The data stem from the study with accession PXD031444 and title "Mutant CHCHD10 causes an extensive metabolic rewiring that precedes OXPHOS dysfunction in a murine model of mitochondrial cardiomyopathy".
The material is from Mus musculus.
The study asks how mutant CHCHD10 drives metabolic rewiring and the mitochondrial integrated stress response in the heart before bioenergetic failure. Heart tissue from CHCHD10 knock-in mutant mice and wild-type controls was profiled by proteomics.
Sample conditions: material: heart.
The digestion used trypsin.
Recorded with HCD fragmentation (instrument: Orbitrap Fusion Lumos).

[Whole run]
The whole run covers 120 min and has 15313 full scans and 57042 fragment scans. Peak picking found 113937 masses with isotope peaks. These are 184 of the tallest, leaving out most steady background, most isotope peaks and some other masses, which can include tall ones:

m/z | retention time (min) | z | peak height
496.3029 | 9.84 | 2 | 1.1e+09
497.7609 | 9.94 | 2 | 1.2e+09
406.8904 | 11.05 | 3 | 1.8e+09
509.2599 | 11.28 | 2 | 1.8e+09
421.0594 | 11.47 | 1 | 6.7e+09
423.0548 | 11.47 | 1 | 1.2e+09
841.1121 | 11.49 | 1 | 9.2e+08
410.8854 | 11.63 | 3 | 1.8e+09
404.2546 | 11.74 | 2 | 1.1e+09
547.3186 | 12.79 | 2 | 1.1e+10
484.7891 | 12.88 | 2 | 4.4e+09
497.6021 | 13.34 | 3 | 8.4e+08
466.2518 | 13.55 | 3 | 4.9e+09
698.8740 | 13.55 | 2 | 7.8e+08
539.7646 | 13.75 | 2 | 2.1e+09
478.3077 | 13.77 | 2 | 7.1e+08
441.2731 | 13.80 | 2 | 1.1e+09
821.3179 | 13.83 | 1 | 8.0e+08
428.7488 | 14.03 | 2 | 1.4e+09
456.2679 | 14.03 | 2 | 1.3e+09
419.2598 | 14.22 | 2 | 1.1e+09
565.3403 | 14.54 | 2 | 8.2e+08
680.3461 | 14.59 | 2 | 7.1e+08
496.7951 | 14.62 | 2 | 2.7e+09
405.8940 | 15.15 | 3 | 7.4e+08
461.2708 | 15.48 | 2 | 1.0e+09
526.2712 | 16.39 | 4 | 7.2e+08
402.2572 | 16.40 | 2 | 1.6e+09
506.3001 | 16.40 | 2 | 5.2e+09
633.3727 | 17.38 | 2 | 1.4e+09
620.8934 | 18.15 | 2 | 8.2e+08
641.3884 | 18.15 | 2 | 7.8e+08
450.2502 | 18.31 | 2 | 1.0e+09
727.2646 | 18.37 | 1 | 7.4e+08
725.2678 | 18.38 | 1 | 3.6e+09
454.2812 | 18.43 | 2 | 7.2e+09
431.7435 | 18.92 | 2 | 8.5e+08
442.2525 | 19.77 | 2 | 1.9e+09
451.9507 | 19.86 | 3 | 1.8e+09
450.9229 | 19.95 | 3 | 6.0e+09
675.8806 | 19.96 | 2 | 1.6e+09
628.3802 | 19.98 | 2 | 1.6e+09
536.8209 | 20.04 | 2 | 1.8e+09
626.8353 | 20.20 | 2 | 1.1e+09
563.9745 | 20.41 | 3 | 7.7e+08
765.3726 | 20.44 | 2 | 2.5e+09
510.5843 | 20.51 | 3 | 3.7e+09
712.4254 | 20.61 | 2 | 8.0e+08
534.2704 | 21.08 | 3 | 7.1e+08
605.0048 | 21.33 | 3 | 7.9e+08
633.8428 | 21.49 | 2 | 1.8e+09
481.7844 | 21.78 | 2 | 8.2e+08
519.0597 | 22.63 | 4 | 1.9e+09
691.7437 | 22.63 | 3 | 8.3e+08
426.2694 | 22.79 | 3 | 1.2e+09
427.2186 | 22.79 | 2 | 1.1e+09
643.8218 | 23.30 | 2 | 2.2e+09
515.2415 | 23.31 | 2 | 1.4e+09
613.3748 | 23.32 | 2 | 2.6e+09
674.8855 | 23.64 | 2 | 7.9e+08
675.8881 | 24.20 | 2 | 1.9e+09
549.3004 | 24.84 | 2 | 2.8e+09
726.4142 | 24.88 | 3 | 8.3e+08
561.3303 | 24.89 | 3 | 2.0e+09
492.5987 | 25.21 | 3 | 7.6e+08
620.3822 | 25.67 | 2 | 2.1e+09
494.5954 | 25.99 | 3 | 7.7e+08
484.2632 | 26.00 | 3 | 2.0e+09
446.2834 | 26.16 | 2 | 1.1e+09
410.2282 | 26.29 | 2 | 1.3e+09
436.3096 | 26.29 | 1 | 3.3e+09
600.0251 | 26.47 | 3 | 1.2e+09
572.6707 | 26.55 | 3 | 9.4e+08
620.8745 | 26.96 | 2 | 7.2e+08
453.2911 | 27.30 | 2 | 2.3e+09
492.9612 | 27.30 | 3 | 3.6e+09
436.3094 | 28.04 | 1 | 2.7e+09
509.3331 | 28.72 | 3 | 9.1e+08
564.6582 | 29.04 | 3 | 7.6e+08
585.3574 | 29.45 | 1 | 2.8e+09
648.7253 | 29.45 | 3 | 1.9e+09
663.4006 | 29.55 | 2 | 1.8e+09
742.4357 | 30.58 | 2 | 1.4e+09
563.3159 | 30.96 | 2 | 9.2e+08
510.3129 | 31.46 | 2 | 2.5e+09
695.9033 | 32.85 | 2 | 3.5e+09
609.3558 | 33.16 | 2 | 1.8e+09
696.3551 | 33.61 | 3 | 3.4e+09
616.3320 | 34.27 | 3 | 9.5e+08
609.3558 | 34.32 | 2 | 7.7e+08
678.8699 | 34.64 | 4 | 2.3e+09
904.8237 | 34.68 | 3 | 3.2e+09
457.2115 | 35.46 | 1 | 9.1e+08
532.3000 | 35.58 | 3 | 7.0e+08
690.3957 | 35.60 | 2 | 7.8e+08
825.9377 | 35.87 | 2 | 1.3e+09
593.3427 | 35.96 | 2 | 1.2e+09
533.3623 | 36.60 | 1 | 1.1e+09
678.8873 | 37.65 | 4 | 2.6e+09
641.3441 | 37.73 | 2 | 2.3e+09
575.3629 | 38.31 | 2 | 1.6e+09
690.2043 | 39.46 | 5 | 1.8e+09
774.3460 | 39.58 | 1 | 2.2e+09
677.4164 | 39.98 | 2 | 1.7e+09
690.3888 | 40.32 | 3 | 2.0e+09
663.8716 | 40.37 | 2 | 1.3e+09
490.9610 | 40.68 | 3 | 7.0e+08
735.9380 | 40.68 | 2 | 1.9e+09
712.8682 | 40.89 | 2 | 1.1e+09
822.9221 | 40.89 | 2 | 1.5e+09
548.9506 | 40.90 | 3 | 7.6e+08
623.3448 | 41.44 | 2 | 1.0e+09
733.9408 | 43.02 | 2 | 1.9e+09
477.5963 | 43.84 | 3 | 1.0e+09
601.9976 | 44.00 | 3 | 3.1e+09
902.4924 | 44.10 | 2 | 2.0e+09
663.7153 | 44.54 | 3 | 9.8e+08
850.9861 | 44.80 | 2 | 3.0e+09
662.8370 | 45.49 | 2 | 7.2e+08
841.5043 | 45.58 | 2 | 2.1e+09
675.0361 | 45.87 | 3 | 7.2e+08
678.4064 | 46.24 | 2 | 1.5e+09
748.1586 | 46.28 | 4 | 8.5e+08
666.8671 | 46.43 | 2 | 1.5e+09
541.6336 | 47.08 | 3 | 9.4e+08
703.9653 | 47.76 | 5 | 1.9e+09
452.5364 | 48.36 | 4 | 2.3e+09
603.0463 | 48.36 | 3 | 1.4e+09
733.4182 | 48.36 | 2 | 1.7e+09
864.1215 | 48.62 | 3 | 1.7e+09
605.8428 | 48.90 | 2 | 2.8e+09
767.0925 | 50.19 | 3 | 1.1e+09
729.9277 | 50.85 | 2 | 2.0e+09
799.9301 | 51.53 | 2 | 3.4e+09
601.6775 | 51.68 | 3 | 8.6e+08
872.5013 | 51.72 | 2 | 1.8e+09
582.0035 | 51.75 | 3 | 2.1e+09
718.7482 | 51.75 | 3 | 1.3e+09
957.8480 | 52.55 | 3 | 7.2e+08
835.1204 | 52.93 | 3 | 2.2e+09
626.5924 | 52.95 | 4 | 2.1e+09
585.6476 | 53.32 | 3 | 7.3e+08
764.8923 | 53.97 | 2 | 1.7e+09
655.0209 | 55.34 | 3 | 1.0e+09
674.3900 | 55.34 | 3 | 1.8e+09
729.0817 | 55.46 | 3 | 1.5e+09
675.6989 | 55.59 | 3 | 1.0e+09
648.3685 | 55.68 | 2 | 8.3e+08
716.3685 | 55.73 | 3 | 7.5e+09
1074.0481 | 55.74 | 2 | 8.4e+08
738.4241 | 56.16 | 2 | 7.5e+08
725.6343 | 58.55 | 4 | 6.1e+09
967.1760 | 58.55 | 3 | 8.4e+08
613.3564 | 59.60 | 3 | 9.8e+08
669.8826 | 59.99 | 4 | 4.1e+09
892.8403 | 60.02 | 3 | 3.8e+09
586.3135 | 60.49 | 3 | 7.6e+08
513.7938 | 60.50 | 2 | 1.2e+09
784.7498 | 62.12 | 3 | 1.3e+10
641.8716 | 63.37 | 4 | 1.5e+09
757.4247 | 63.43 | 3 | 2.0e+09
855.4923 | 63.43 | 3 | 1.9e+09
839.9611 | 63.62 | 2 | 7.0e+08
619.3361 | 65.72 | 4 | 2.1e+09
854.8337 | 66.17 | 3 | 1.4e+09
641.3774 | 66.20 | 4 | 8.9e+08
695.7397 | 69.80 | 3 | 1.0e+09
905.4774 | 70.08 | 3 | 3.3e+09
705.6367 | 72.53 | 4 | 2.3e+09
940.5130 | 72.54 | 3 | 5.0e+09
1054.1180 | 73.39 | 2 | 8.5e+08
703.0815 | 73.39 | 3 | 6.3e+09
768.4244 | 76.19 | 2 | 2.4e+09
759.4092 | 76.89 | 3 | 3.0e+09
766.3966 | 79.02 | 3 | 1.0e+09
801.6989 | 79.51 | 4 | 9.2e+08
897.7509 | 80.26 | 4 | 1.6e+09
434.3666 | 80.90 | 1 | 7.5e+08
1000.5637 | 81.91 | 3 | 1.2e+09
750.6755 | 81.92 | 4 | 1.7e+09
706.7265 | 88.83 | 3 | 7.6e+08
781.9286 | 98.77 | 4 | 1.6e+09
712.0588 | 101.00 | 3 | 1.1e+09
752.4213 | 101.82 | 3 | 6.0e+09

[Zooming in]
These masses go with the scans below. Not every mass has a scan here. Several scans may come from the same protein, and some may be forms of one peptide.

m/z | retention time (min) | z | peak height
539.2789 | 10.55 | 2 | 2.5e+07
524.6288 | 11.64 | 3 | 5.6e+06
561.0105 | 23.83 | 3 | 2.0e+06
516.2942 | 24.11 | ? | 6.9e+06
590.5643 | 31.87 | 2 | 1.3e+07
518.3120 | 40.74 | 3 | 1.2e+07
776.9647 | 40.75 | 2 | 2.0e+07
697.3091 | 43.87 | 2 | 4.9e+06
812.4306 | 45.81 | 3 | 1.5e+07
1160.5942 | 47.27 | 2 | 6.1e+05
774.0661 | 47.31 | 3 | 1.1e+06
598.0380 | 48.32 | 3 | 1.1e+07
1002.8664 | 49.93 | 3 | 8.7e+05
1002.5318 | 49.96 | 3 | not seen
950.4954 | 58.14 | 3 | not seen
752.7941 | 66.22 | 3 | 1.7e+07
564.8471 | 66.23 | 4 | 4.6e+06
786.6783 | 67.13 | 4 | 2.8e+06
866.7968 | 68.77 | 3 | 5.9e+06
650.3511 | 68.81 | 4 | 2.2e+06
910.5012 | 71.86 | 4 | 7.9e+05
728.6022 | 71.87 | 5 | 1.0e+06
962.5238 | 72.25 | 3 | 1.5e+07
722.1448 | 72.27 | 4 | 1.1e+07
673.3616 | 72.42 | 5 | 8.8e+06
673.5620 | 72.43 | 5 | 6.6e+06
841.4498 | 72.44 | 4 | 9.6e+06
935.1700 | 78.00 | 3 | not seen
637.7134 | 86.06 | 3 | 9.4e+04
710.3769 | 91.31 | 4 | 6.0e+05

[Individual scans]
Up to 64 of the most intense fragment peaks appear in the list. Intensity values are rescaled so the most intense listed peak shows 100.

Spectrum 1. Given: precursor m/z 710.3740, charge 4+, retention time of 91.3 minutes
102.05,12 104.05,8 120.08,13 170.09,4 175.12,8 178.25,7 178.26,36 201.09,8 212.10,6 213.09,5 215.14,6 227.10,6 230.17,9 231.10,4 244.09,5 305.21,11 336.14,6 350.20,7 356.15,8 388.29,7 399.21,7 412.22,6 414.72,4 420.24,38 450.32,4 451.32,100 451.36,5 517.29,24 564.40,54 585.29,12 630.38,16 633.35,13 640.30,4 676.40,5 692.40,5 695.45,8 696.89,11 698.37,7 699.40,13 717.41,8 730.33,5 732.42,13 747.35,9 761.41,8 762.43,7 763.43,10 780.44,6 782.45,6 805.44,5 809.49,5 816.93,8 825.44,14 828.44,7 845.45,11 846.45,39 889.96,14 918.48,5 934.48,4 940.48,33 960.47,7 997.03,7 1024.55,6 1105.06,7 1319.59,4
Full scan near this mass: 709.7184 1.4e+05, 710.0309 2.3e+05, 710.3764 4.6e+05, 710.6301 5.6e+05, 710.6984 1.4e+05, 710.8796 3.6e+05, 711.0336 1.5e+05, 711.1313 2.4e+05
Likeliest peptide: [+304.2071]-DPLSEITEQEK[+304.2071]DFLWSHR (0.90)
From: Phosphatidylinositol 4,5-bisphosphate 3-kinase catalytic subunit alpha isoform (Pik3ca, P42337)
Marked peaks: 175.12 (y1), 399.21 (y3), 585.29 (y4), 698.37 (y5), 845.45 (y6), 960.47 (y7), 696.89 (y8++), 761.41 (y9++), 825.44 (y10++), 889.96 (y11++), 940.48 (y12++), 997.03 (y13++), 1105.06 (y15++), 420.24 (b1), 517.29 (b2), 630.38 (b3), 717.41 (b4), 846.45 (b5), 816.93 (y10-NH3++), 699.40 (b4-H2O), 828.44 (b5-H2O), 213.09 (int TE-H2O), 215.14 (int IT), 231.10 (int TE), 805.44 (int QEK[+304.2071]D), 102.05 (imm(E)), 120.08 (imm(F)), 305.21 (tag ion)

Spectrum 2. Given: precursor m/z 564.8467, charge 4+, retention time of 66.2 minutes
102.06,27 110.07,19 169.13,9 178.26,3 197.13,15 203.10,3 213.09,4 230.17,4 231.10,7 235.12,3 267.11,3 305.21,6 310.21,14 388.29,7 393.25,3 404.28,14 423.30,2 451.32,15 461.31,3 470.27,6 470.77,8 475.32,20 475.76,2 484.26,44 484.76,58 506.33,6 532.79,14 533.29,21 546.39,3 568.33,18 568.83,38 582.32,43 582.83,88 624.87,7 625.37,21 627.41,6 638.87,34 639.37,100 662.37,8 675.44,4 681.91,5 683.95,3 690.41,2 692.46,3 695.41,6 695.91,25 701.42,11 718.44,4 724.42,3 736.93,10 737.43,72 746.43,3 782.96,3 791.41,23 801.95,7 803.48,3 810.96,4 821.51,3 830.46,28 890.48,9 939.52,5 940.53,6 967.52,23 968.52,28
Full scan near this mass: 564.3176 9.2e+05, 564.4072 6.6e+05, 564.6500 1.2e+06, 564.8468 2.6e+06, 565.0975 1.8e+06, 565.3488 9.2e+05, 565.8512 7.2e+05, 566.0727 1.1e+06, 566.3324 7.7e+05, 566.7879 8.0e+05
Likeliest peptide: [+304.2071]-EEVEVLK[+304.2071]EQIK[+304.2071] (0.90)
From: TSC22 domain family protein 1 (Tsc22d1, P62500) (or a close relative)
Marked peaks: 451.32 (y1), 692.46 (y3), 821.51 (y4), 627.41 (y5++), 683.95 (y6++), 662.37 (b3), 791.41 (b4), 890.48 (b5), 718.44 (b7++), 782.96 (b8++), 546.39 (y2-H2O), 675.44 (y3-NH3), 102.06 (imm(E)), 305.21 (tag ion)

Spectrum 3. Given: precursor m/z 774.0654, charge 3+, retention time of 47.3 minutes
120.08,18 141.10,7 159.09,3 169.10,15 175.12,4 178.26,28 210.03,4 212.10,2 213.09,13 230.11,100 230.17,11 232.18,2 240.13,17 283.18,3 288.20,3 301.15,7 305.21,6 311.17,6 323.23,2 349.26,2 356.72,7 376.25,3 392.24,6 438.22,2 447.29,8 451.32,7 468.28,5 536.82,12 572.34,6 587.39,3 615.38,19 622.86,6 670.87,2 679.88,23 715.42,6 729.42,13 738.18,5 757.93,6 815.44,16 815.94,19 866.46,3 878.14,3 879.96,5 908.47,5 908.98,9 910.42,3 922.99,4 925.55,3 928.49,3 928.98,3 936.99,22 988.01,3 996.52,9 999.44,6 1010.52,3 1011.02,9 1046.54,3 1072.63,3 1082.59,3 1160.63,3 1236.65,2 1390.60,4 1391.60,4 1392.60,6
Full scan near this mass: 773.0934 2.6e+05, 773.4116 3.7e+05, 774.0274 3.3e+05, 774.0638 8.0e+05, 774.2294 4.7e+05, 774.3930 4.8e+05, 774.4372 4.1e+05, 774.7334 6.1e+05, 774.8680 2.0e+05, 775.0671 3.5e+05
Likeliest peptide: [+304.2071]-YGK[+304.2071]DATNVGDEGGFAPN (0.99)
From: Alpha-enolase (Eno1, P17182) (or a close relative)
Marked peaks: 230.11 (y2), 301.15 (y3), 468.28 (b1), 1072.63 (b4), 536.82 (b4++), 572.34 (b5++), 622.86 (b6++), 679.88 (b7++), 729.42 (b8++), 757.93 (b9++), 815.44 (b10++), 879.96 (b11++), 908.47 (b12++), 936.99 (b13++), 1010.52 (b14++), 212.10 (y2-H2O), 213.09 (y2-NH3), 670.87 (b7-H2O++), 141.10 (int AP-CO), 169.10 (int AP), 120.08 (imm(F)), 305.21 (tag ion), 815.94 (b10++ isotope), 908.98 (b12++ isotope)

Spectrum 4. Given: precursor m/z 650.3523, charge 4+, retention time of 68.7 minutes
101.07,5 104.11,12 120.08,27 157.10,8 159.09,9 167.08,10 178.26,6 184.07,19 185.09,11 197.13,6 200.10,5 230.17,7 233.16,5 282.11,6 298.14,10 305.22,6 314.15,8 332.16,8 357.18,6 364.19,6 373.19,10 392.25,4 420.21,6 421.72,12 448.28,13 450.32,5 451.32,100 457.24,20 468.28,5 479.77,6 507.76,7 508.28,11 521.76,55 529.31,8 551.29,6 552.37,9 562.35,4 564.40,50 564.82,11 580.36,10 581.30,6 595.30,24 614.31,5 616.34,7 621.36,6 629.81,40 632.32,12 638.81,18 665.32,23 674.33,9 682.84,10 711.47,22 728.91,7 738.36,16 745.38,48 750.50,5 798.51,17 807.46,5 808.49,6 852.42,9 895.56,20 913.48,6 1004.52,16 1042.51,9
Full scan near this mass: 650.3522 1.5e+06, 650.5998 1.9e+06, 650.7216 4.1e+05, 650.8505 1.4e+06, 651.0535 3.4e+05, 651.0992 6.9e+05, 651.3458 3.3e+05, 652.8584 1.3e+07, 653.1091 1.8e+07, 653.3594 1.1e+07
Likeliest peptide: [+304.2071]-SHSEPAEFSAQLDPSFIK[+304.2071] (0.99)
From: 3-mercaptopyruvate sulfurtransferase (Mpst, Q99J99)
Marked peaks: 451.32 (y1), 564.40 (y2), 711.47 (y3), 798.51 (y4), 895.56 (y5), 448.28 (y5++), 392.25 (b1), 529.31 (b2), 616.34 (b3), 745.38 (b4), 373.19 (b4++), 421.72 (b5++), 913.48 (b6), 457.24 (b6++), 1042.51 (b7), 521.76 (b7++), 595.30 (b8++), 638.81 (b9++), 674.33 (b10++), 738.36 (b11++), 852.42 (b13++), 364.19 (b4-H2O++), 629.81 (b9-H2O++), 665.32 (b10-H2O++), 157.10 (int PS-CO), 167.08 (int PS-H2O), 185.09 (int PS), 200.10 (int AQ), 298.14 (int EPA), 314.15 (int PSF-H2O), 332.16 (int PSF), 357.18 (int QLD), 101.07 (imm(Q)), 120.08 (imm(F)), 305.22 (tag ion)

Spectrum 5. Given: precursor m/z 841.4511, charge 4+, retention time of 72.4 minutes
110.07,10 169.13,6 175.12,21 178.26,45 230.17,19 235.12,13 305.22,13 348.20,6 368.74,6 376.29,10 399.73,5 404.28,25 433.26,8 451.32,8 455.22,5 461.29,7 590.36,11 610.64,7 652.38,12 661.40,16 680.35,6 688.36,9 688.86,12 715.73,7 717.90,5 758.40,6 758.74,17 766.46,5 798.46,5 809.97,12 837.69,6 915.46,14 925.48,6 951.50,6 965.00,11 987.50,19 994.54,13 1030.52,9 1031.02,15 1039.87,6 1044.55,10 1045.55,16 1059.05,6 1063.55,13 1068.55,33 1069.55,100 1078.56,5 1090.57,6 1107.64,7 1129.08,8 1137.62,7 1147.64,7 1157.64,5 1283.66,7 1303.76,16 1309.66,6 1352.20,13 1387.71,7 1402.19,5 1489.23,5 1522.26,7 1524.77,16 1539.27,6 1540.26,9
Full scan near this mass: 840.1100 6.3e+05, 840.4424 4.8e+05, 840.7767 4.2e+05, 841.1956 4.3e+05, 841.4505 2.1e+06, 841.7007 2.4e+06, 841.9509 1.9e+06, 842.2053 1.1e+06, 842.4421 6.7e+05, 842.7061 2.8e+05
Likeliest peptide: [+304.2071]-VWAHYEERPVEEVMPVLEEK[+304.2071]ER (0.99)
From: Staphylococcal nuclease domain-containing protein 1 (Snd1, Q78PY7)
Marked peaks: 175.12 (y1), 368.74 (y3++), 433.26 (y4++), 994.54 (y5), 1107.64 (y6), 1303.76 (y8), 652.38 (y8++), 717.90 (y9++), 758.40 (y16+++), 404.28 (b1), 590.36 (b2), 661.40 (b3), 798.46 (b4), 399.73 (b4++), 1090.57 (b6), 688.36 (b8++), 915.46 (b12++), 610.64 (b12+++), 965.00 (b13++), 1030.52 (b14++), 1063.55 (b21+++), 376.29 (a1), 455.22 (int PVEE), 110.07 (imm(H)), 305.22 (tag ion), 688.86 (b8++ isotope), 1031.02 (b14++ isotope)

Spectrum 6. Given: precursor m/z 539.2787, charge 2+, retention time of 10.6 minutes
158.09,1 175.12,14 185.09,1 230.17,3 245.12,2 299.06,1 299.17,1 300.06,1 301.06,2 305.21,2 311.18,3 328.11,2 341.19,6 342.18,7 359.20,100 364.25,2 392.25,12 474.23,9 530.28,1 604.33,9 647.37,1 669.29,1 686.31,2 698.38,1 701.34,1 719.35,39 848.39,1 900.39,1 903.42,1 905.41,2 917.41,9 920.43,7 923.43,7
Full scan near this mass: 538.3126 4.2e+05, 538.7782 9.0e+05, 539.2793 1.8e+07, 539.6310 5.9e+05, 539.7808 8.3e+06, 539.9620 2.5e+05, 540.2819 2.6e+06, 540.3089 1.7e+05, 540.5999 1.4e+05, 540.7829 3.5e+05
Likeliest peptide: [+304.2071]-SPDDPSR (0.95)
From: Alpha-enolase (Eno1, P17182)
Marked peaks: 175.12 (y1), 359.20 (y3), 474.23 (y4), 686.31 (y6), 392.25 (b1), 604.33 (b3), 719.35 (b4), 158.09 (y1-NH3), 245.12 (y2-NH3), 341.19 (y3-H2O), 342.18 (y3-NH3), 669.29 (y6-NH3), 701.34 (b4-H2O), 364.25 (a1), 530.28 (parent-H2O++), 185.09 (int PS), 328.11 (int PDD), 305.21 (tag ion)

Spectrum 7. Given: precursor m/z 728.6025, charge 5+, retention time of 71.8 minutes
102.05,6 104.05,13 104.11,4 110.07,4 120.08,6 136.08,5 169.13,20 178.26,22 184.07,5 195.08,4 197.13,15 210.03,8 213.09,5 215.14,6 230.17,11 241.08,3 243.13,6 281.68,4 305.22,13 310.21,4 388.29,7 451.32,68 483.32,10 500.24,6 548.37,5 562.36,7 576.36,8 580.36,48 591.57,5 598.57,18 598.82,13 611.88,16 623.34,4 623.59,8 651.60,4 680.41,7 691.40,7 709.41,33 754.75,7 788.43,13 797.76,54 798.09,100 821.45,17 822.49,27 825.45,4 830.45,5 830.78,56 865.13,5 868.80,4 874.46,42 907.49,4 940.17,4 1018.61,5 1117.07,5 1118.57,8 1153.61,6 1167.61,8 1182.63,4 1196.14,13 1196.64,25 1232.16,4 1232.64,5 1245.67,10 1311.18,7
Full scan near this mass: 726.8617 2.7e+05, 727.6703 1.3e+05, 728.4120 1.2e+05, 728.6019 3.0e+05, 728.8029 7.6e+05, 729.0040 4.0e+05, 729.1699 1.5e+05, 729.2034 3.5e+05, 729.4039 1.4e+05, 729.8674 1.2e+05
Likeliest peptide: [+304.2071]-EK[+304.2071]VWAHYEERPVEEVMPVLEEK[+304.2071] (0.99)
From: Staphylococcal nuclease domain-containing protein 1 (Snd1, Q78PY7)
Marked peaks: 451.32 (y1), 580.36 (y2), 709.41 (y3), 822.49 (y4), 1018.61 (y6), 483.32 (b3++), 576.36 (b4++), 611.88 (b5++), 680.41 (b6++), 754.75 (b13+++), 1196.14 (b14++), 797.76 (b14+++), 1245.67 (b15++), 830.78 (b15+++), 1311.18 (b16++), 874.46 (b16+++), 562.36 (y2-H2O), 281.68 (y2-H2O++), 691.40 (y3-H2O), 169.13 (int PV-CO), 197.13 (int PV), 215.14 (int LE-CO), 243.13 (int LE), 310.21 (int PVL), 102.05 (imm(E)), 104.05 (imm(M)), 110.07 (imm(H)), 136.08 (imm(Y)), 305.22 (tag ion), 798.09 (b14+++ isotope), 1196.64 (b14++ isotope)

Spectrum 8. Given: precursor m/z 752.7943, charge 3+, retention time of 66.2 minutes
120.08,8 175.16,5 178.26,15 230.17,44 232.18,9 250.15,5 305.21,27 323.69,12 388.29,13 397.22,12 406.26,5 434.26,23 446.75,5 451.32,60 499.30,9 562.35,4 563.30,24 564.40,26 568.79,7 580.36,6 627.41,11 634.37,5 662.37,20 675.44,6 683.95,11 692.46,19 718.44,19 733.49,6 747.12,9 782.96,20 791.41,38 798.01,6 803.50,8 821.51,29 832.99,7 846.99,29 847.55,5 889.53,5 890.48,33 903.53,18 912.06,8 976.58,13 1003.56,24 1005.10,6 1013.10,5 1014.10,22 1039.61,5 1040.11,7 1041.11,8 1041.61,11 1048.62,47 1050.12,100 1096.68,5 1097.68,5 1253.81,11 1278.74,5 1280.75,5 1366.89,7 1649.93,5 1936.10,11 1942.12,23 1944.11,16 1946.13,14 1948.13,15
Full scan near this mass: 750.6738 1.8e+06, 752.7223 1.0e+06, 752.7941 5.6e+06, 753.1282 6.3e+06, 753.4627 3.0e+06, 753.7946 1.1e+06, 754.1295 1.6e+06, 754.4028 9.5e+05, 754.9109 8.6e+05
The same neutral mass as scan 2, in a different charge state and at about the same time. The peaks in common include that scan's b5, b7++, b8++, y1, y3, y4, y5++ and y6++.
Likeliest peptide: [+304.2071]-EEVEVLK[+304.2071]EQIK[+304.2071] (0.99)
From: TSC22 domain family protein 1 (Tsc22d1, P62500) (or a close relative)
Marked peaks: 451.32 (y1), 564.40 (y2), 692.46 (y3), 821.51 (y4), 1253.81 (y5), 627.41 (y5++), 1366.89 (y6), 683.95 (y6++), 733.49 (y7++), 798.01 (y8++), 847.55 (y9++), 912.06 (y10++), 434.26 (b1), 563.30 (b2), 662.37 (b3), 791.41 (b4), 890.48 (b5), 1003.56 (b6), 718.44 (b7++), 782.96 (b8++), 846.99 (b9++), 903.53 (b10++), 675.44 (y3-NH3), 803.50 (y4-H2O), 406.26 (a1), 634.37 (a3), 747.12 (parent-NH3+++), 562.35 (int K[+304.2071]E), 305.21 (tag ion)

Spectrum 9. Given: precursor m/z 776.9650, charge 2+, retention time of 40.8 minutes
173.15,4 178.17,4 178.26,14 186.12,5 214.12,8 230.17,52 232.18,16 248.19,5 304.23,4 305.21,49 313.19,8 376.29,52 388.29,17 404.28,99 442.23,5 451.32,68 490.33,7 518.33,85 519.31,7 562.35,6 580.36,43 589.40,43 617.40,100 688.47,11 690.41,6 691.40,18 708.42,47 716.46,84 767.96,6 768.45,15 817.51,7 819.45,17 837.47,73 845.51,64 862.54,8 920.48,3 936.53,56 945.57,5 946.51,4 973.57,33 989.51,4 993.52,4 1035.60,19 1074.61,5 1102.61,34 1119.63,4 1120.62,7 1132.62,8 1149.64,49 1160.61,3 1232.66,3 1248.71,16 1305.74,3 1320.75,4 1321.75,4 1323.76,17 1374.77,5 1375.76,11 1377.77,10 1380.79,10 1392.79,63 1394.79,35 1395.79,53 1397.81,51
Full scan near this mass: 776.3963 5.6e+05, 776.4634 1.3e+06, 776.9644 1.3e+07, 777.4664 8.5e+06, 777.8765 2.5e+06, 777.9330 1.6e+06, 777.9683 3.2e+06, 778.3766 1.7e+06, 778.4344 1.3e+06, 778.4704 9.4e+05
Likeliest peptide: [+304.2071]-VNVVEQEK[+304.2071] (0.99)
From: Alpha-enolase (Eno1, P17182)
Marked peaks: 451.32 (y1), 580.36 (y2), 708.42 (y3), 837.47 (y4), 936.53 (y5), 1035.60 (y6), 1149.64 (y7), 404.28 (b1), 518.33 (b2), 617.40 (b3), 716.46 (b4), 845.51 (b5), 973.57 (b6), 1102.61 (b7), 562.35 (y2-H2O), 690.41 (y3-H2O), 691.40 (y3-NH3), 819.45 (y4-H2O), 1132.62 (y7-NH3), 376.29 (a1), 490.33 (a2), 589.40 (a3), 688.47 (a4), 817.51 (a5), 945.57 (a6), 1074.61 (a7), 767.96 (parent-H2O++), 768.45 (parent-NH3++), 186.12 (int NV-CO), 214.12 (int NV), 313.19 (int NVV), 442.23 (int NVVE), 305.21 (tag ion)

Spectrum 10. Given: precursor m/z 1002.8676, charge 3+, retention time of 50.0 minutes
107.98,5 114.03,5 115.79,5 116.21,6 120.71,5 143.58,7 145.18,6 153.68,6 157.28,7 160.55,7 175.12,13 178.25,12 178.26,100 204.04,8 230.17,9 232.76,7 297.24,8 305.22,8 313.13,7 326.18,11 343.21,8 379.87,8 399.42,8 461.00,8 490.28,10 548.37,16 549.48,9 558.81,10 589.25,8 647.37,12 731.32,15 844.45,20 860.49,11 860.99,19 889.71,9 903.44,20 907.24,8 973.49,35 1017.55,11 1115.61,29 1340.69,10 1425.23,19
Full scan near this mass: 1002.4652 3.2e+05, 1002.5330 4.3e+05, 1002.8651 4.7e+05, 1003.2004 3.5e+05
Likeliest peptide: [+304.2071]-RAAATQPDGK[+304.2071]DTPDEPWAFPAR picked at isotope +1 (0.90)
From: Staphylococcal nuclease domain-containing protein 1 (Snd1, Q78PY7)
Marked peaks: 175.12 (y1), 343.21 (y3), 490.28 (y4), 844.45 (y7), 973.49 (y8), 1115.61 (b8), 860.49 (b11++), 326.18 (y3-NH3), 305.22 (tag ion), 860.99 (b11++ isotope)

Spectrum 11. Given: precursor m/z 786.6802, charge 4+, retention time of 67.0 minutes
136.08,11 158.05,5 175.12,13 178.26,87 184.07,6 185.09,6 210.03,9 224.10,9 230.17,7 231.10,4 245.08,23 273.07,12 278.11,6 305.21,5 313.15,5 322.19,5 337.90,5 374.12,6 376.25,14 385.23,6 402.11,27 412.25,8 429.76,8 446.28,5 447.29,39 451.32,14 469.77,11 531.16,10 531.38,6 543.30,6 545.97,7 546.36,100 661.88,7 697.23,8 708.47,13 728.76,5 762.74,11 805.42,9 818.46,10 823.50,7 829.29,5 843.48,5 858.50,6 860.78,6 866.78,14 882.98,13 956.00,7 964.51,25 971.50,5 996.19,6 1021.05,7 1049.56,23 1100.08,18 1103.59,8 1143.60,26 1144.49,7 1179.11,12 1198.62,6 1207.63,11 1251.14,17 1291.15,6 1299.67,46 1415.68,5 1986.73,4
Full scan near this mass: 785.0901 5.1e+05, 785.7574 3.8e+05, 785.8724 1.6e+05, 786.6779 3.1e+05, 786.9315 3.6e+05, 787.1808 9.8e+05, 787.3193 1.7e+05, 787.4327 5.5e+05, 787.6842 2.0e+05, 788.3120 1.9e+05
Likeliest peptide: [+304.2071]-AAVPSGASTGIYEALELRDN[+0.9840]DK[+304.2071]TR (0.98)
From: Alpha-enolase (Eno1, P17182)
Marked peaks: 175.12 (y1), 708.47 (y3), 823.50 (y4), 412.25 (y4++), 469.77 (y5++), 661.88 (y8++), 818.46 (y11++), 545.97 (y11+++), 882.98 (y12++), 964.51 (y13++), 1021.05 (y14++), 1049.56 (y15++), 1100.08 (y16++), 1143.60 (y17++), 762.74 (y17+++), 1179.11 (y18++), 1207.63 (y19++), 805.42 (y19+++), 1251.14 (y20++), 1299.67 (y21++), 866.78 (y21+++), 376.25 (b1), 447.29 (b2), 546.36 (b3), 858.50 (b7), 1103.59 (b10), 956.00 (y13-NH3++), 1198.62 (y19-H2O++), 1291.15 (y21-NH3++), 185.09 (int PS), 313.15 (int PSGA), 136.08 (imm(Y)), 305.21 (tag ion)

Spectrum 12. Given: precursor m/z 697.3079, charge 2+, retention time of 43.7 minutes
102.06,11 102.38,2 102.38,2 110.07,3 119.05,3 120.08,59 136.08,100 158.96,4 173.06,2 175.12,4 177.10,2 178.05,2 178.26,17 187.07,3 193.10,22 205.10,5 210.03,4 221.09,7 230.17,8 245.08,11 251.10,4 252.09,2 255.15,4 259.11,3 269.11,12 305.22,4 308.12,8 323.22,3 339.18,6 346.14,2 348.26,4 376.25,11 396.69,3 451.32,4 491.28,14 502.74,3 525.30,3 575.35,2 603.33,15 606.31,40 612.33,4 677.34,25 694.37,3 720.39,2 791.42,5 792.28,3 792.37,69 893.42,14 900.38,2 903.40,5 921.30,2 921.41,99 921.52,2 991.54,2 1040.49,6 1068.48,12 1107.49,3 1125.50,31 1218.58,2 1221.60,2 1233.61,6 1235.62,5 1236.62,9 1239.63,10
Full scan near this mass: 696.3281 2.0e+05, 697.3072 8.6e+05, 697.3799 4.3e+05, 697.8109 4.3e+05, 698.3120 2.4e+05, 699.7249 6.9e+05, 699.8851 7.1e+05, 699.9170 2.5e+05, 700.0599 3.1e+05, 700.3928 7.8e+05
Likeliest peptide: [+304.2071]-ADDADEFGYS (0.99)
From: Staphylococcal nuclease domain-containing protein 1 (Snd1, Q78PY7)
Marked peaks: 269.11 (y2), 376.25 (b1), 491.28 (b2), 606.31 (b3), 677.34 (b4), 792.37 (b5), 921.41 (b6), 1068.48 (b7), 1125.50 (b8), 251.10 (y2-H2O), 308.12 (y3-H2O), 903.40 (b6-H2O), 1107.49 (b8-H2O), 348.26 (a1), 893.42 (a6), 1040.49 (a7), 177.10 (int FG-CO), 187.07 (int DA), 193.10 (int GY-CO), 205.10 (int FG), 221.09 (int GY), 245.08 (int DE), 102.06 (imm(E)), 120.08 (imm(F)), 136.08 (imm(Y)), 305.22 (tag ion)

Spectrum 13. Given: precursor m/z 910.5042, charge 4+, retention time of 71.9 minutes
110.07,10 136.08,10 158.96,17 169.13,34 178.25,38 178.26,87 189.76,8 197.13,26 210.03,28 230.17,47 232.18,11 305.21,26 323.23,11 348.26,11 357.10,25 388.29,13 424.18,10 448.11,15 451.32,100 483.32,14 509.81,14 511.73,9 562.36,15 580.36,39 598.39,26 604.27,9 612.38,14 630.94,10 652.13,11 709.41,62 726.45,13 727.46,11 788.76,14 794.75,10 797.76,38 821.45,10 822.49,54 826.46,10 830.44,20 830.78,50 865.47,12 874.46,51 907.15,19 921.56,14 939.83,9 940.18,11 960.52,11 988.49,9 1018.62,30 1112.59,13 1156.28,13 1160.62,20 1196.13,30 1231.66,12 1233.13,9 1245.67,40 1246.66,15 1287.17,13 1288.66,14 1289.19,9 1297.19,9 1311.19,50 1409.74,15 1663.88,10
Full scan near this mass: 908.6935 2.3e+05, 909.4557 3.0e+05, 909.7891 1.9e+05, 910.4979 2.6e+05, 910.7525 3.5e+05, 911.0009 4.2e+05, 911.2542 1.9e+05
Same neutral mass as scan 7, in a different charge state and at about the same time. Recurring here: that scan's b15+++, b16++, b16+++, y1, y2, y3, y4 and y6.
Likeliest peptide: [+304.2071]-EK[+304.2071]VWAHYEERPVEEVMPVLEEK[+304.2071] (0.90)
From: Staphylococcal nuclease domain-containing protein 1 (Snd1, Q78PY7)
Marked peaks: 451.32 (y1), 580.36 (y2), 709.41 (y3), 822.49 (y4), 921.56 (y5), 1018.62 (y6), 509.81 (y6++), 483.32 (b3++), 826.46 (b8++), 1196.13 (b14++), 797.76 (b14+++), 1245.67 (b15++), 830.78 (b15+++), 1311.19 (b16++), 874.46 (b16+++), 939.83 (b18+++), 562.36 (y2-H2O), 960.52 (b10-NH3++), 169.13 (int PV-CO), 197.13 (int PV), 110.07 (imm(H)), 136.08 (imm(Y)), 305.21 (tag ion)

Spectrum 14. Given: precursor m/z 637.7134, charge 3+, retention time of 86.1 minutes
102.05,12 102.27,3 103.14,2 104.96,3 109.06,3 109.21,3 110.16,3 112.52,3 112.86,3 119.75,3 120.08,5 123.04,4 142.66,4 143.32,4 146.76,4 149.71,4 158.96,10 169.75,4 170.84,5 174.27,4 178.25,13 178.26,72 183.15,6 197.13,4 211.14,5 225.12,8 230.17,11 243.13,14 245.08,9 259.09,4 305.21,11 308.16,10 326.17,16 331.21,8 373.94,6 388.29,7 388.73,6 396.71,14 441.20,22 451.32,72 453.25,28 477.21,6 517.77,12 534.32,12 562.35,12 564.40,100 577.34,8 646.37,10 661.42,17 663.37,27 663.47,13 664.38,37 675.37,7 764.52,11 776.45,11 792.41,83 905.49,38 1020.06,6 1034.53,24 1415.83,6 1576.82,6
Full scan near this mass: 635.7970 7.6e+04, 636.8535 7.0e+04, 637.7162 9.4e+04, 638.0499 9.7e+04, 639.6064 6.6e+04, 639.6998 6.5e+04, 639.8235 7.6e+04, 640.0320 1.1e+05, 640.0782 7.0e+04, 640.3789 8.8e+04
Likeliest peptide: [+304.2071]-SAAEELELTVLK[+304.2071] (0.99)
From: Alpha-catulin (Ctnnal1, O88327)
Marked peaks: 451.32 (y1), 564.40 (y2), 663.47 (y3), 764.52 (y4), 534.32 (b3), 663.37 (b4), 792.41 (b5), 905.49 (b6), 1034.53 (b7), 225.12 (int EL-H2O), 243.13 (int EL), 259.09 (int EE), 102.05 (imm(E)), 305.21 (tag ion)

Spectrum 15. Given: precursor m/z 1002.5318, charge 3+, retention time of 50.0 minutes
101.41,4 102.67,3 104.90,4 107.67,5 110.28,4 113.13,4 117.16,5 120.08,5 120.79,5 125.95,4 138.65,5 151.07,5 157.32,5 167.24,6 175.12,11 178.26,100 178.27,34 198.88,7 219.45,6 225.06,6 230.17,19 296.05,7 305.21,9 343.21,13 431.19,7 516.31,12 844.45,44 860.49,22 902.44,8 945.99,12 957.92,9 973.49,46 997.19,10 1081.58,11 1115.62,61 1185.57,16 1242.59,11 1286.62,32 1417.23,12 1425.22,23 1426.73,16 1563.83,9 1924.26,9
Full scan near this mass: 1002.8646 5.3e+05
Likeliest peptide: [+304.2071]-RAAATQPDGK[+304.2071]DTPDEPWAFPAR (0.90)
From: Staphylococcal nuclease domain-containing protein 1 (Snd1, Q78PY7)
Marked peaks: 175.12 (y1), 343.21 (y3), 844.45 (y7), 973.49 (y8), 1185.57 (y10), 1286.62 (y11), 945.99 (y14++), 1115.62 (b8), 860.49 (b11++), 1081.58 (b15++), 120.08 (imm(F)), 305.21 (tag ion)

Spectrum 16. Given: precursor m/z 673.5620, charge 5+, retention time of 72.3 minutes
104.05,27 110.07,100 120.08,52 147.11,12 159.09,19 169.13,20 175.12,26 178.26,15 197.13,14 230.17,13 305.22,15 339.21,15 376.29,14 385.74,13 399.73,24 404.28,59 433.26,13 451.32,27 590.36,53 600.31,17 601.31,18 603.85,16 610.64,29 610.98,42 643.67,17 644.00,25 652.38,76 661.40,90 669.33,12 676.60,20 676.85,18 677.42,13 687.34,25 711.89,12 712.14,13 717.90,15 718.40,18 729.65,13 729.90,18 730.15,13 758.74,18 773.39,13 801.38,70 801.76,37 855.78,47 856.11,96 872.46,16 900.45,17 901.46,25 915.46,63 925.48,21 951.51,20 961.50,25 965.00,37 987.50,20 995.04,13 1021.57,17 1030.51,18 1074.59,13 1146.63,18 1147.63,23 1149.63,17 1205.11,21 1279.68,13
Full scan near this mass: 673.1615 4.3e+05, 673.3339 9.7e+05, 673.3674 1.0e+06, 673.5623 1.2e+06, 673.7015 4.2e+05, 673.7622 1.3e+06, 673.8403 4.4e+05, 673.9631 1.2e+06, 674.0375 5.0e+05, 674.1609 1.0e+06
Likeliest peptide: [+304.2071]-VWAHYEERPVEEVMPVLEEK[+304.2071]ER picked at isotope +1 (0.99)
From: Staphylococcal nuclease domain-containing protein 1 (Snd1, Q78PY7)
Marked peaks: 175.12 (y1), 433.26 (y4++), 603.85 (y7++), 652.38 (y8++), 717.90 (y9++), 855.78 (y18+++), 901.46 (y19+++), 404.28 (b1), 590.36 (b2), 661.40 (b3), 399.73 (b4++), 915.46 (b12++), 610.64 (b12+++), 965.00 (b13++), 643.67 (b13+++), 1030.51 (b14++), 687.34 (b14+++), 376.29 (a1), 169.13 (int PV-CO), 197.13 (int PV), 104.05 (imm(M)), 110.07 (imm(H)), 159.09 (imm(W)), 305.22 (tag ion), 610.98 (b12+++ isotope), 644.00 (b13+++ isotope), 718.40 (y9++ isotope), 856.11 (y18+++ isotope)

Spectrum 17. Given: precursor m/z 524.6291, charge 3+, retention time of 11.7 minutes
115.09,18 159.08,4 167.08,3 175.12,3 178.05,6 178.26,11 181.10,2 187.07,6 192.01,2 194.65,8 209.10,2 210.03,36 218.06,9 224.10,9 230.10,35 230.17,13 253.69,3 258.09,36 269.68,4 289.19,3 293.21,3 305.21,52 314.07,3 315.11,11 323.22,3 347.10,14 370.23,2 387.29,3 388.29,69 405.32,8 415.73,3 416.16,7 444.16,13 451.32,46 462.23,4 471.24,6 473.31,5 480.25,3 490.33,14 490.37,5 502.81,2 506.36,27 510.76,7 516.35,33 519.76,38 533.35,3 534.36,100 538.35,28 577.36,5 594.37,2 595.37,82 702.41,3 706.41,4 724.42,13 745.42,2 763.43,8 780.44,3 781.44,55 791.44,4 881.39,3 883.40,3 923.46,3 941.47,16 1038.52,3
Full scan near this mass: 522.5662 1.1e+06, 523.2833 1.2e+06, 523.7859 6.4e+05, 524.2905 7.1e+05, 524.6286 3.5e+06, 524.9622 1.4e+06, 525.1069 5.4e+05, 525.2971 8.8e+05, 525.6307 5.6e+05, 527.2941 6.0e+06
Likeliest peptide: K[+304.2071]TPC[+57.0215]GEGSK[+304.2071] (0.95)
From: Small ribosomal subunit protein uS10 (Rps20, P60867)
Marked peaks: 451.32 (y1), 538.35 (y2), 269.68 (y2++), 595.37 (y3), 724.42 (y4), 781.44 (y5), 941.47 (y6), 471.24 (y6++), 1038.52 (y7), 519.76 (y7++), 534.36 (b2), 791.44 (b4), 577.36 (y3-H2O), 289.19 (y3-H2O++), 706.41 (y4-H2O), 763.43 (y5-H2O), 923.46 (y6-H2O), 462.23 (y6-H2O++), 510.76 (y7-H2O++), 516.35 (b2-H2O), 415.73 (b5-H2O++), 480.25 (b6-H2O++), 405.32 (a1), 506.36 (a2), 159.08 (int GE-CO), 187.07 (int GE), 218.06 (int C[+57.0215]G), 230.10 (int PC[+57.0215]-CO), 258.09 (int PC[+57.0215]), 315.11 (int PC[+57.0215]G), 347.10 (int C[+57.0215]GE), 416.16 (int TPC[+57.0215]G), 444.16 (int PC[+57.0215]GE), 305.21 (tag ion)

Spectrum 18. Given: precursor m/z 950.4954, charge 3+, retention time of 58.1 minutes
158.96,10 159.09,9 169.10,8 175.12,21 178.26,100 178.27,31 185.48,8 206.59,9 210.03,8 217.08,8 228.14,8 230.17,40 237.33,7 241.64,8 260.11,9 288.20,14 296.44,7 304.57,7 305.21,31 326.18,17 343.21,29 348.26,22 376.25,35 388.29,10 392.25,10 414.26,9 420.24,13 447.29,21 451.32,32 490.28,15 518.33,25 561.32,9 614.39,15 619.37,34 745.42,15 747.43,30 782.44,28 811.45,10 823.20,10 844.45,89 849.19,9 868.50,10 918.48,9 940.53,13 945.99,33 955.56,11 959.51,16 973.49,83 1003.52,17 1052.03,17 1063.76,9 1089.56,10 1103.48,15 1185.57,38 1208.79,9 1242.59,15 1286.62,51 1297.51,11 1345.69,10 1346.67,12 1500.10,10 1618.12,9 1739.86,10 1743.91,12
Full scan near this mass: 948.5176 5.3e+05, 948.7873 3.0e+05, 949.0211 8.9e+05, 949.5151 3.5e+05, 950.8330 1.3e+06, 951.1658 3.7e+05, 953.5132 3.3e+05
Relative to scan 15, the neutral mass is about 156.11 Da lighter. The peaks in common include that scan's y1, y3, y7, y8, y10, y11 and y14++. Shifted by that mass, divided by the ion's charge: that scan's b8 to 959.51 (b7 here), b11++ to 782.44 (b10++ here), b15++ to 1003.52 (b14++ here).
Likeliest peptide: [+304.2071]-AAATQPDGK[+304.2071]DTPDEPWAFPAR (0.99)
From: Staphylococcal nuclease domain-containing protein 1 (Snd1, Q78PY7)
Marked peaks: 175.12 (y1), 343.21 (y3), 490.28 (y4), 561.32 (y5), 844.45 (y7), 973.49 (y8), 1185.57 (y10), 1286.62 (y11), 945.99 (y14++), 376.25 (b1), 447.29 (b2), 518.33 (b3), 619.37 (b4), 747.43 (b5), 959.51 (b7), 782.44 (b10++), 1003.52 (b14++), 326.18 (y3-NH3), 348.26 (a1), 169.10 (int PA), 217.08 (int DT), 159.09 (imm(W)), 305.21 (tag ion)

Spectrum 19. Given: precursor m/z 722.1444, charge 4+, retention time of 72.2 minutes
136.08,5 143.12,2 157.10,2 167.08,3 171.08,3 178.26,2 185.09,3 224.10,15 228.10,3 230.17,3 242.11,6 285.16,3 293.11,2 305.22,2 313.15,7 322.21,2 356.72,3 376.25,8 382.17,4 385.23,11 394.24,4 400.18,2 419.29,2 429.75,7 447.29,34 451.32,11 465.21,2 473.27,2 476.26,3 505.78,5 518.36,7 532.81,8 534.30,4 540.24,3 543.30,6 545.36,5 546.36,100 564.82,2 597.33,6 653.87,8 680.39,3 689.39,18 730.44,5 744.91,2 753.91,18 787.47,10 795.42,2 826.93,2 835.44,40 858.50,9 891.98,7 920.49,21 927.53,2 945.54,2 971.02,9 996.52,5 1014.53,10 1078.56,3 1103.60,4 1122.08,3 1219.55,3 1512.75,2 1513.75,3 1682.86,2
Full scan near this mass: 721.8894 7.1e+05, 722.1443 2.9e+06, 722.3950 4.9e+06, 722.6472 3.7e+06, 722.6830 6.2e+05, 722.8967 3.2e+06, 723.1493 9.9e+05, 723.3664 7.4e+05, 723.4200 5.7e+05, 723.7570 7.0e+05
Compared with scan 11, this peptide measures about 258.14 Da lighter. Shared peaks include that scan's b1, b2, b3, b7 and b10. Moved by the same mass, divided by the ion's charge: scan 11's y8++ to 532.81 (y6++ here), y11++ to 689.39 (y9++ here), y12++ to 753.91 (y10++ here), y13++ to 835.44 (y11++ here), y14++ to 891.98 (y12++ here).
Likeliest peptide: [+304.2071]-AAVPSGASTGIYEALELRDNDK[+304.2071] (0.99)
From: Alpha-enolase (Eno1, P17182)
Marked peaks: 451.32 (y1), 680.39 (y3), 795.42 (y4), 476.26 (y5++), 532.81 (y6++), 597.33 (y7++), 653.87 (y8++), 689.39 (y9++), 753.91 (y10++), 835.44 (y11++), 891.98 (y12++), 920.49 (y13++), 971.02 (y14++), 1014.53 (y15++), 1078.56 (y17++), 1122.08 (y18++), 376.25 (b1), 447.29 (b2), 546.36 (b3), 730.44 (b5), 787.47 (b6), 858.50 (b7), 945.54 (b8), 1103.60 (b10), 744.91 (y10-H2O++), 826.93 (y11-NH3++), 927.53 (b8-H2O), 419.29 (a2), 518.36 (a3), 157.10 (int PS-CO), 167.08 (int PS-H2O), 185.09 (int PS), 224.10 (int PSG-H2O), 242.11 (int PSG), 293.11 (int YE), 313.15 (int PSGA), 400.18 (int PSGAS), 136.08 (imm(Y)), 305.22 (tag ion)

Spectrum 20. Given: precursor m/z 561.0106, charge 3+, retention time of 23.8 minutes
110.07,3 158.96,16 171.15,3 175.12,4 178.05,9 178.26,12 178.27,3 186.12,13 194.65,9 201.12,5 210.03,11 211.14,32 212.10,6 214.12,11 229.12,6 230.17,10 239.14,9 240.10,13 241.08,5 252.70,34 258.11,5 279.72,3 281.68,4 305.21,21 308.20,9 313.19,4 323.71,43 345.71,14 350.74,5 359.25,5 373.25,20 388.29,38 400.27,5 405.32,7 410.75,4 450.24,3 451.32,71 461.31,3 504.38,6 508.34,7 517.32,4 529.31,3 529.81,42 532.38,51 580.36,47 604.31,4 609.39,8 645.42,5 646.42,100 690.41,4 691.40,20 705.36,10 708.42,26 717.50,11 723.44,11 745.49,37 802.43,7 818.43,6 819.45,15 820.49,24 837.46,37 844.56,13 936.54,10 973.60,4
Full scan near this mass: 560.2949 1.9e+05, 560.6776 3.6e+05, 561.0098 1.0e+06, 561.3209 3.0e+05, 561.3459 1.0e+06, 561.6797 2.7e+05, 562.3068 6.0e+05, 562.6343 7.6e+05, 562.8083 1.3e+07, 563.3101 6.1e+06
Against scan 9, the neutral mass is about 128.09 Da heavier. The peaks in common include scan 9's y1, y2, y3, y4 and y5. Moved by the same mass: that scan's b1 to 532.38 (b2 here), b2 to 646.42 (b3 here), b3 to 745.49 (b4 here), b4 to 844.56 (b5 here), b5 to 973.60 (b6 here).
Likeliest peptide: K[+304.2071]VNVVEQEK[+304.2071] (0.95)
From: Alpha-enolase (Eno1, P17182)
Marked peaks: 451.32 (y1), 580.36 (y2), 708.42 (y3), 837.46 (y4), 936.54 (y5), 532.38 (b2), 646.42 (b3), 323.71 (b3++), 745.49 (b4), 373.25 (b4++), 844.56 (b5), 973.60 (b6), 281.68 (y2-H2O++), 690.41 (y3-H2O), 691.40 (y3-NH3), 345.71 (y3-H2O++), 819.45 (y4-H2O), 405.32 (a1), 504.38 (a2), 717.50 (a4), 186.12 (int VN-CO), 201.12 (int VE-CO), 214.12 (int VN), 229.12 (int VE), 240.10 (int EQ-H2O), 258.11 (int EQ), 313.19 (int VNV), 305.21 (tag ion)

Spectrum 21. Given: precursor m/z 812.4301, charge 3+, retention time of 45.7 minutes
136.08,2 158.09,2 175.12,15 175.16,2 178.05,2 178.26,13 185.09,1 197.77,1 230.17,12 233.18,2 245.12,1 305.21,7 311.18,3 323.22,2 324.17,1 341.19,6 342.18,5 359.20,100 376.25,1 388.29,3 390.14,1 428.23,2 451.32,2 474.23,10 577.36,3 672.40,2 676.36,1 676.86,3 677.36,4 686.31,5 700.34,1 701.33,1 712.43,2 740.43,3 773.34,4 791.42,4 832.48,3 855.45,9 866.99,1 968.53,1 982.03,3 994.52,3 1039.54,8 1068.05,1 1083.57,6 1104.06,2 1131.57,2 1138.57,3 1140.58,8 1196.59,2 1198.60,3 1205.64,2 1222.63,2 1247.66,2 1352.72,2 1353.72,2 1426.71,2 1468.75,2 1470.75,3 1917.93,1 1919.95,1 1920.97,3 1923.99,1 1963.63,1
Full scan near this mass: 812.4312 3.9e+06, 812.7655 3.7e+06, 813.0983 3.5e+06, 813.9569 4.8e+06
Relative to scan 6, this peptide measures about 1357.73 Da heavier. Recurring here: that scan's y1, y3, y4 and y6.
Likeliest peptide: SGK[+304.2071]YDLDFK[+304.2071]SPDDPSR (0.99)
From: Alpha-enolase (Eno1, P17182)
Marked peaks: 175.12 (y1), 359.20 (y3), 474.23 (y4), 686.31 (y6), 773.34 (y7), 1205.64 (y8), 1352.72 (y9), 676.86 (y9++), 577.36 (b3), 740.43 (b4), 855.45 (b5), 428.23 (b5++), 968.53 (b6), 1083.57 (b7), 158.09 (y1-NH3), 245.12 (y2-NH3), 341.19 (y3-H2O), 342.18 (y3-NH3), 712.43 (a4), 185.09 (int SP), 136.08 (imm(Y)), 305.21 (tag ion), 677.36 (y9++ isotope), 1353.72 (y9 isotope)

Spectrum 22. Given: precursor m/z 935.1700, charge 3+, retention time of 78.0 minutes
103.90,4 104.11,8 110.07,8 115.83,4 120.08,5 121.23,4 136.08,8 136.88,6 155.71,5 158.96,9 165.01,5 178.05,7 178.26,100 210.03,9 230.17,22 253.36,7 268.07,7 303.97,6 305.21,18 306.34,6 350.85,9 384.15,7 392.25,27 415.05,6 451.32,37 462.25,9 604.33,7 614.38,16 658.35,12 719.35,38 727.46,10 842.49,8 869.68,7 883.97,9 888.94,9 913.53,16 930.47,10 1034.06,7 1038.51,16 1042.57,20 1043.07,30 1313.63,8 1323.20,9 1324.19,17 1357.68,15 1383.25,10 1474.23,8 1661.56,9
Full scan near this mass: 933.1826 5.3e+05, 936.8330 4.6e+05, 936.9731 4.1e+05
Likeliest peptide: [+304.2071]-SPDDPSRYITPDQLADLYK[+304.2071] picked at isotope +1 (0.99)
From: Alpha-enolase (Eno1, P17182)
Marked peaks: 451.32 (y1), 614.38 (y2), 727.46 (y3), 842.49 (y4), 913.53 (y5), 1042.57 (y15++), 392.25 (b1), 604.33 (b3), 719.35 (b4), 888.94 (b13++), 1038.51 (b16++), 1034.06 (y15-NH3++), 136.08 (imm(Y)), 305.21 (tag ion), 1043.07 (y15++ isotope)

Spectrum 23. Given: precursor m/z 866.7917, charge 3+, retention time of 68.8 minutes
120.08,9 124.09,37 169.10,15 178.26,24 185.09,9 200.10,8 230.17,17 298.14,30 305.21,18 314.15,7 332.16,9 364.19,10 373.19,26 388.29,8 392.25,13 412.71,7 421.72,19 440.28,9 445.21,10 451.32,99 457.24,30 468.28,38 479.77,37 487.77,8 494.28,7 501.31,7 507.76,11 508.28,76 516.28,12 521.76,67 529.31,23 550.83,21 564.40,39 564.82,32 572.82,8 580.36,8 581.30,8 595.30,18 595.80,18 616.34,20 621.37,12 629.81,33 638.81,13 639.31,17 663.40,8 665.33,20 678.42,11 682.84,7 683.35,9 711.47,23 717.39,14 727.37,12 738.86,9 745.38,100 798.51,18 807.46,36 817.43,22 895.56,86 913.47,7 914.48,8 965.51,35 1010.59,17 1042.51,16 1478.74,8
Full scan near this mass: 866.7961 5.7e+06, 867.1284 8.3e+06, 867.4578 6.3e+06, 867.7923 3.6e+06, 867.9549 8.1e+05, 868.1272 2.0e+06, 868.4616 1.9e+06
Same neutral mass as scan 4, in a different charge state and at about the same time. Recurring here: that scan's b7++, b8++, b9++, y1, y2, y3, y4 and y5.
Likeliest peptide: [+304.2071]-SHSEPAEFSAQLDPSFIK[+304.2071] (0.90)
From: 3-mercaptopyruvate sulfurtransferase (Mpst, Q99J99)
Marked peaks: 451.32 (y1), 564.40 (y2), 711.47 (y3), 798.51 (y4), 895.56 (y5), 1010.59 (y6), 392.25 (b1), 529.31 (b2), 616.34 (b3), 745.38 (b4), 373.19 (b4++), 421.72 (b5++), 913.47 (b6), 457.24 (b6++), 1042.51 (b7), 521.76 (b7++), 595.30 (b8++), 638.81 (b9++), 727.37 (b4-H2O), 364.19 (b4-H2O++), 412.71 (b5-H2O++), 629.81 (b9-H2O++), 665.33 (b10-H2O++), 501.31 (a2), 717.39 (a4), 169.10 (int PA), 185.09 (int PS), 200.10 (int AQ), 298.14 (int EPA), 314.15 (int PSF-H2O), 332.16 (int PSF), 445.21 (int PAEF), 120.08 (imm(F)), 305.21 (tag ion), 595.80 (b8++ isotope), 639.31 (b9++ isotope)

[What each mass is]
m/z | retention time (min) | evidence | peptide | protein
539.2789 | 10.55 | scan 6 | [+304.2071]-SPDDPSR | Eno1
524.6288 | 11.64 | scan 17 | K[+304.2071]TPC[+57.0215]GEGSK[+304.2071] | Rps20
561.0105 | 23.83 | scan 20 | K[+304.2071]VNVVEQEK[+304.2071] | Eno1
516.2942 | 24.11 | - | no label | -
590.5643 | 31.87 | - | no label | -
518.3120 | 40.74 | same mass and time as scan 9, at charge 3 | [+304.2071]-VNVVEQEK[+304.2071] | Eno1
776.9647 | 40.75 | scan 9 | [+304.2071]-VNVVEQEK[+304.2071] | Eno1
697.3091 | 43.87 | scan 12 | [+304.2071]-ADDADEFGYS | Snd1
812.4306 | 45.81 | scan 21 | SGK[+304.2071]YDLDFK[+304.2071]SPDDPSR | Eno1
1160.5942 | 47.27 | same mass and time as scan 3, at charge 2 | [+304.2071]-YGK[+304.2071]DATNVGDEGGFAPN | Eno1 (or a close relative)
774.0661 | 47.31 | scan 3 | [+304.2071]-YGK[+304.2071]DATNVGDEGGFAPN | Eno1 (or a close relative)
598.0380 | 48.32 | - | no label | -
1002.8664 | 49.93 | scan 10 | [+304.2071]-RAAATQPDGK[+304.2071]DTPDEPWAFPAR picked at isotope +1 | Snd1
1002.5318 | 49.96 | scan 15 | [+304.2071]-RAAATQPDGK[+304.2071]DTPDEPWAFPAR | Snd1
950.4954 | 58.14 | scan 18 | [+304.2071]-AAATQPDGK[+304.2071]DTPDEPWAFPAR | Snd1
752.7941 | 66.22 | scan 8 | [+304.2071]-EEVEVLK[+304.2071]EQIK[+304.2071] | Tsc22d1 (or a close relative)
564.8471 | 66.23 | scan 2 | [+304.2071]-EEVEVLK[+304.2071]EQIK[+304.2071] | Tsc22d1 (or a close relative)
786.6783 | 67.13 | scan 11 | [+304.2071]-AAVPSGASTGIYEALELRDN[+0.9840]DK[+304.2071]TR | Eno1
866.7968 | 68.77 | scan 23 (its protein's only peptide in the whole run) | [+304.2071]-SHSEPAEFSAQLDPSFIK[+304.2071] | Mpst (rests on one peptide)
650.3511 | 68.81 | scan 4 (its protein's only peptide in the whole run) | [+304.2071]-SHSEPAEFSAQLDPSFIK[+304.2071] | Mpst (rests on one peptide)
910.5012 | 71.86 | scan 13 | [+304.2071]-EK[+304.2071]VWAHYEERPVEEVMPVLEEK[+304.2071] | Snd1
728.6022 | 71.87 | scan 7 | [+304.2071]-EK[+304.2071]VWAHYEERPVEEVMPVLEEK[+304.2071] | Snd1
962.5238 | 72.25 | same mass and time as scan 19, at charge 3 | [+304.2071]-AAVPSGASTGIYEALELRDNDK[+304.2071] | Eno1
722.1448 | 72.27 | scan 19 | [+304.2071]-AAVPSGASTGIYEALELRDNDK[+304.2071] | Eno1
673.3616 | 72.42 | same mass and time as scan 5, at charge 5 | [+304.2071]-VWAHYEERPVEEVMPVLEEK[+304.2071]ER | Snd1
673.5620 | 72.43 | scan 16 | [+304.2071]-VWAHYEERPVEEVMPVLEEK[+304.2071]ER picked at isotope +1 | Snd1
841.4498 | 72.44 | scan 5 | [+304.2071]-VWAHYEERPVEEVMPVLEEK[+304.2071]ER | Snd1
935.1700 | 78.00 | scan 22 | [+304.2071]-SPDDPSRYITPDQLADLYK[+304.2071] picked at isotope +1 | Eno1
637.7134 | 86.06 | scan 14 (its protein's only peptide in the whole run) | [+304.2071]-SAAEELELTVLK[+304.2071] | Ctnnal1 (rests on one peptide)
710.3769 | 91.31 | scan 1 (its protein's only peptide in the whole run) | [+304.2071]-DPLSEITEQEK[+304.2071]DFLWSHR | Pik3ca (rests on one peptide)

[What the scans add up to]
- Scans 3, 6, 9, 11, 19, 20, 21 and 22: 8 peptides of Alpha-enolase (Eno1, P17182). These scans cover residues 33-56, 81-89, 200-216 and 254-281 of its 434 residues. 1 of the peptides could also come from a close relative.
- Scans 5, 7, 10, 12, 13, 15, 16 and 18: 5 peptides of Staphylococcal nuclease domain-containing protein 1 (Snd1, Q78PY7). These scans cover residues 62-83, 655-678 and 900-909 of its 910 residues.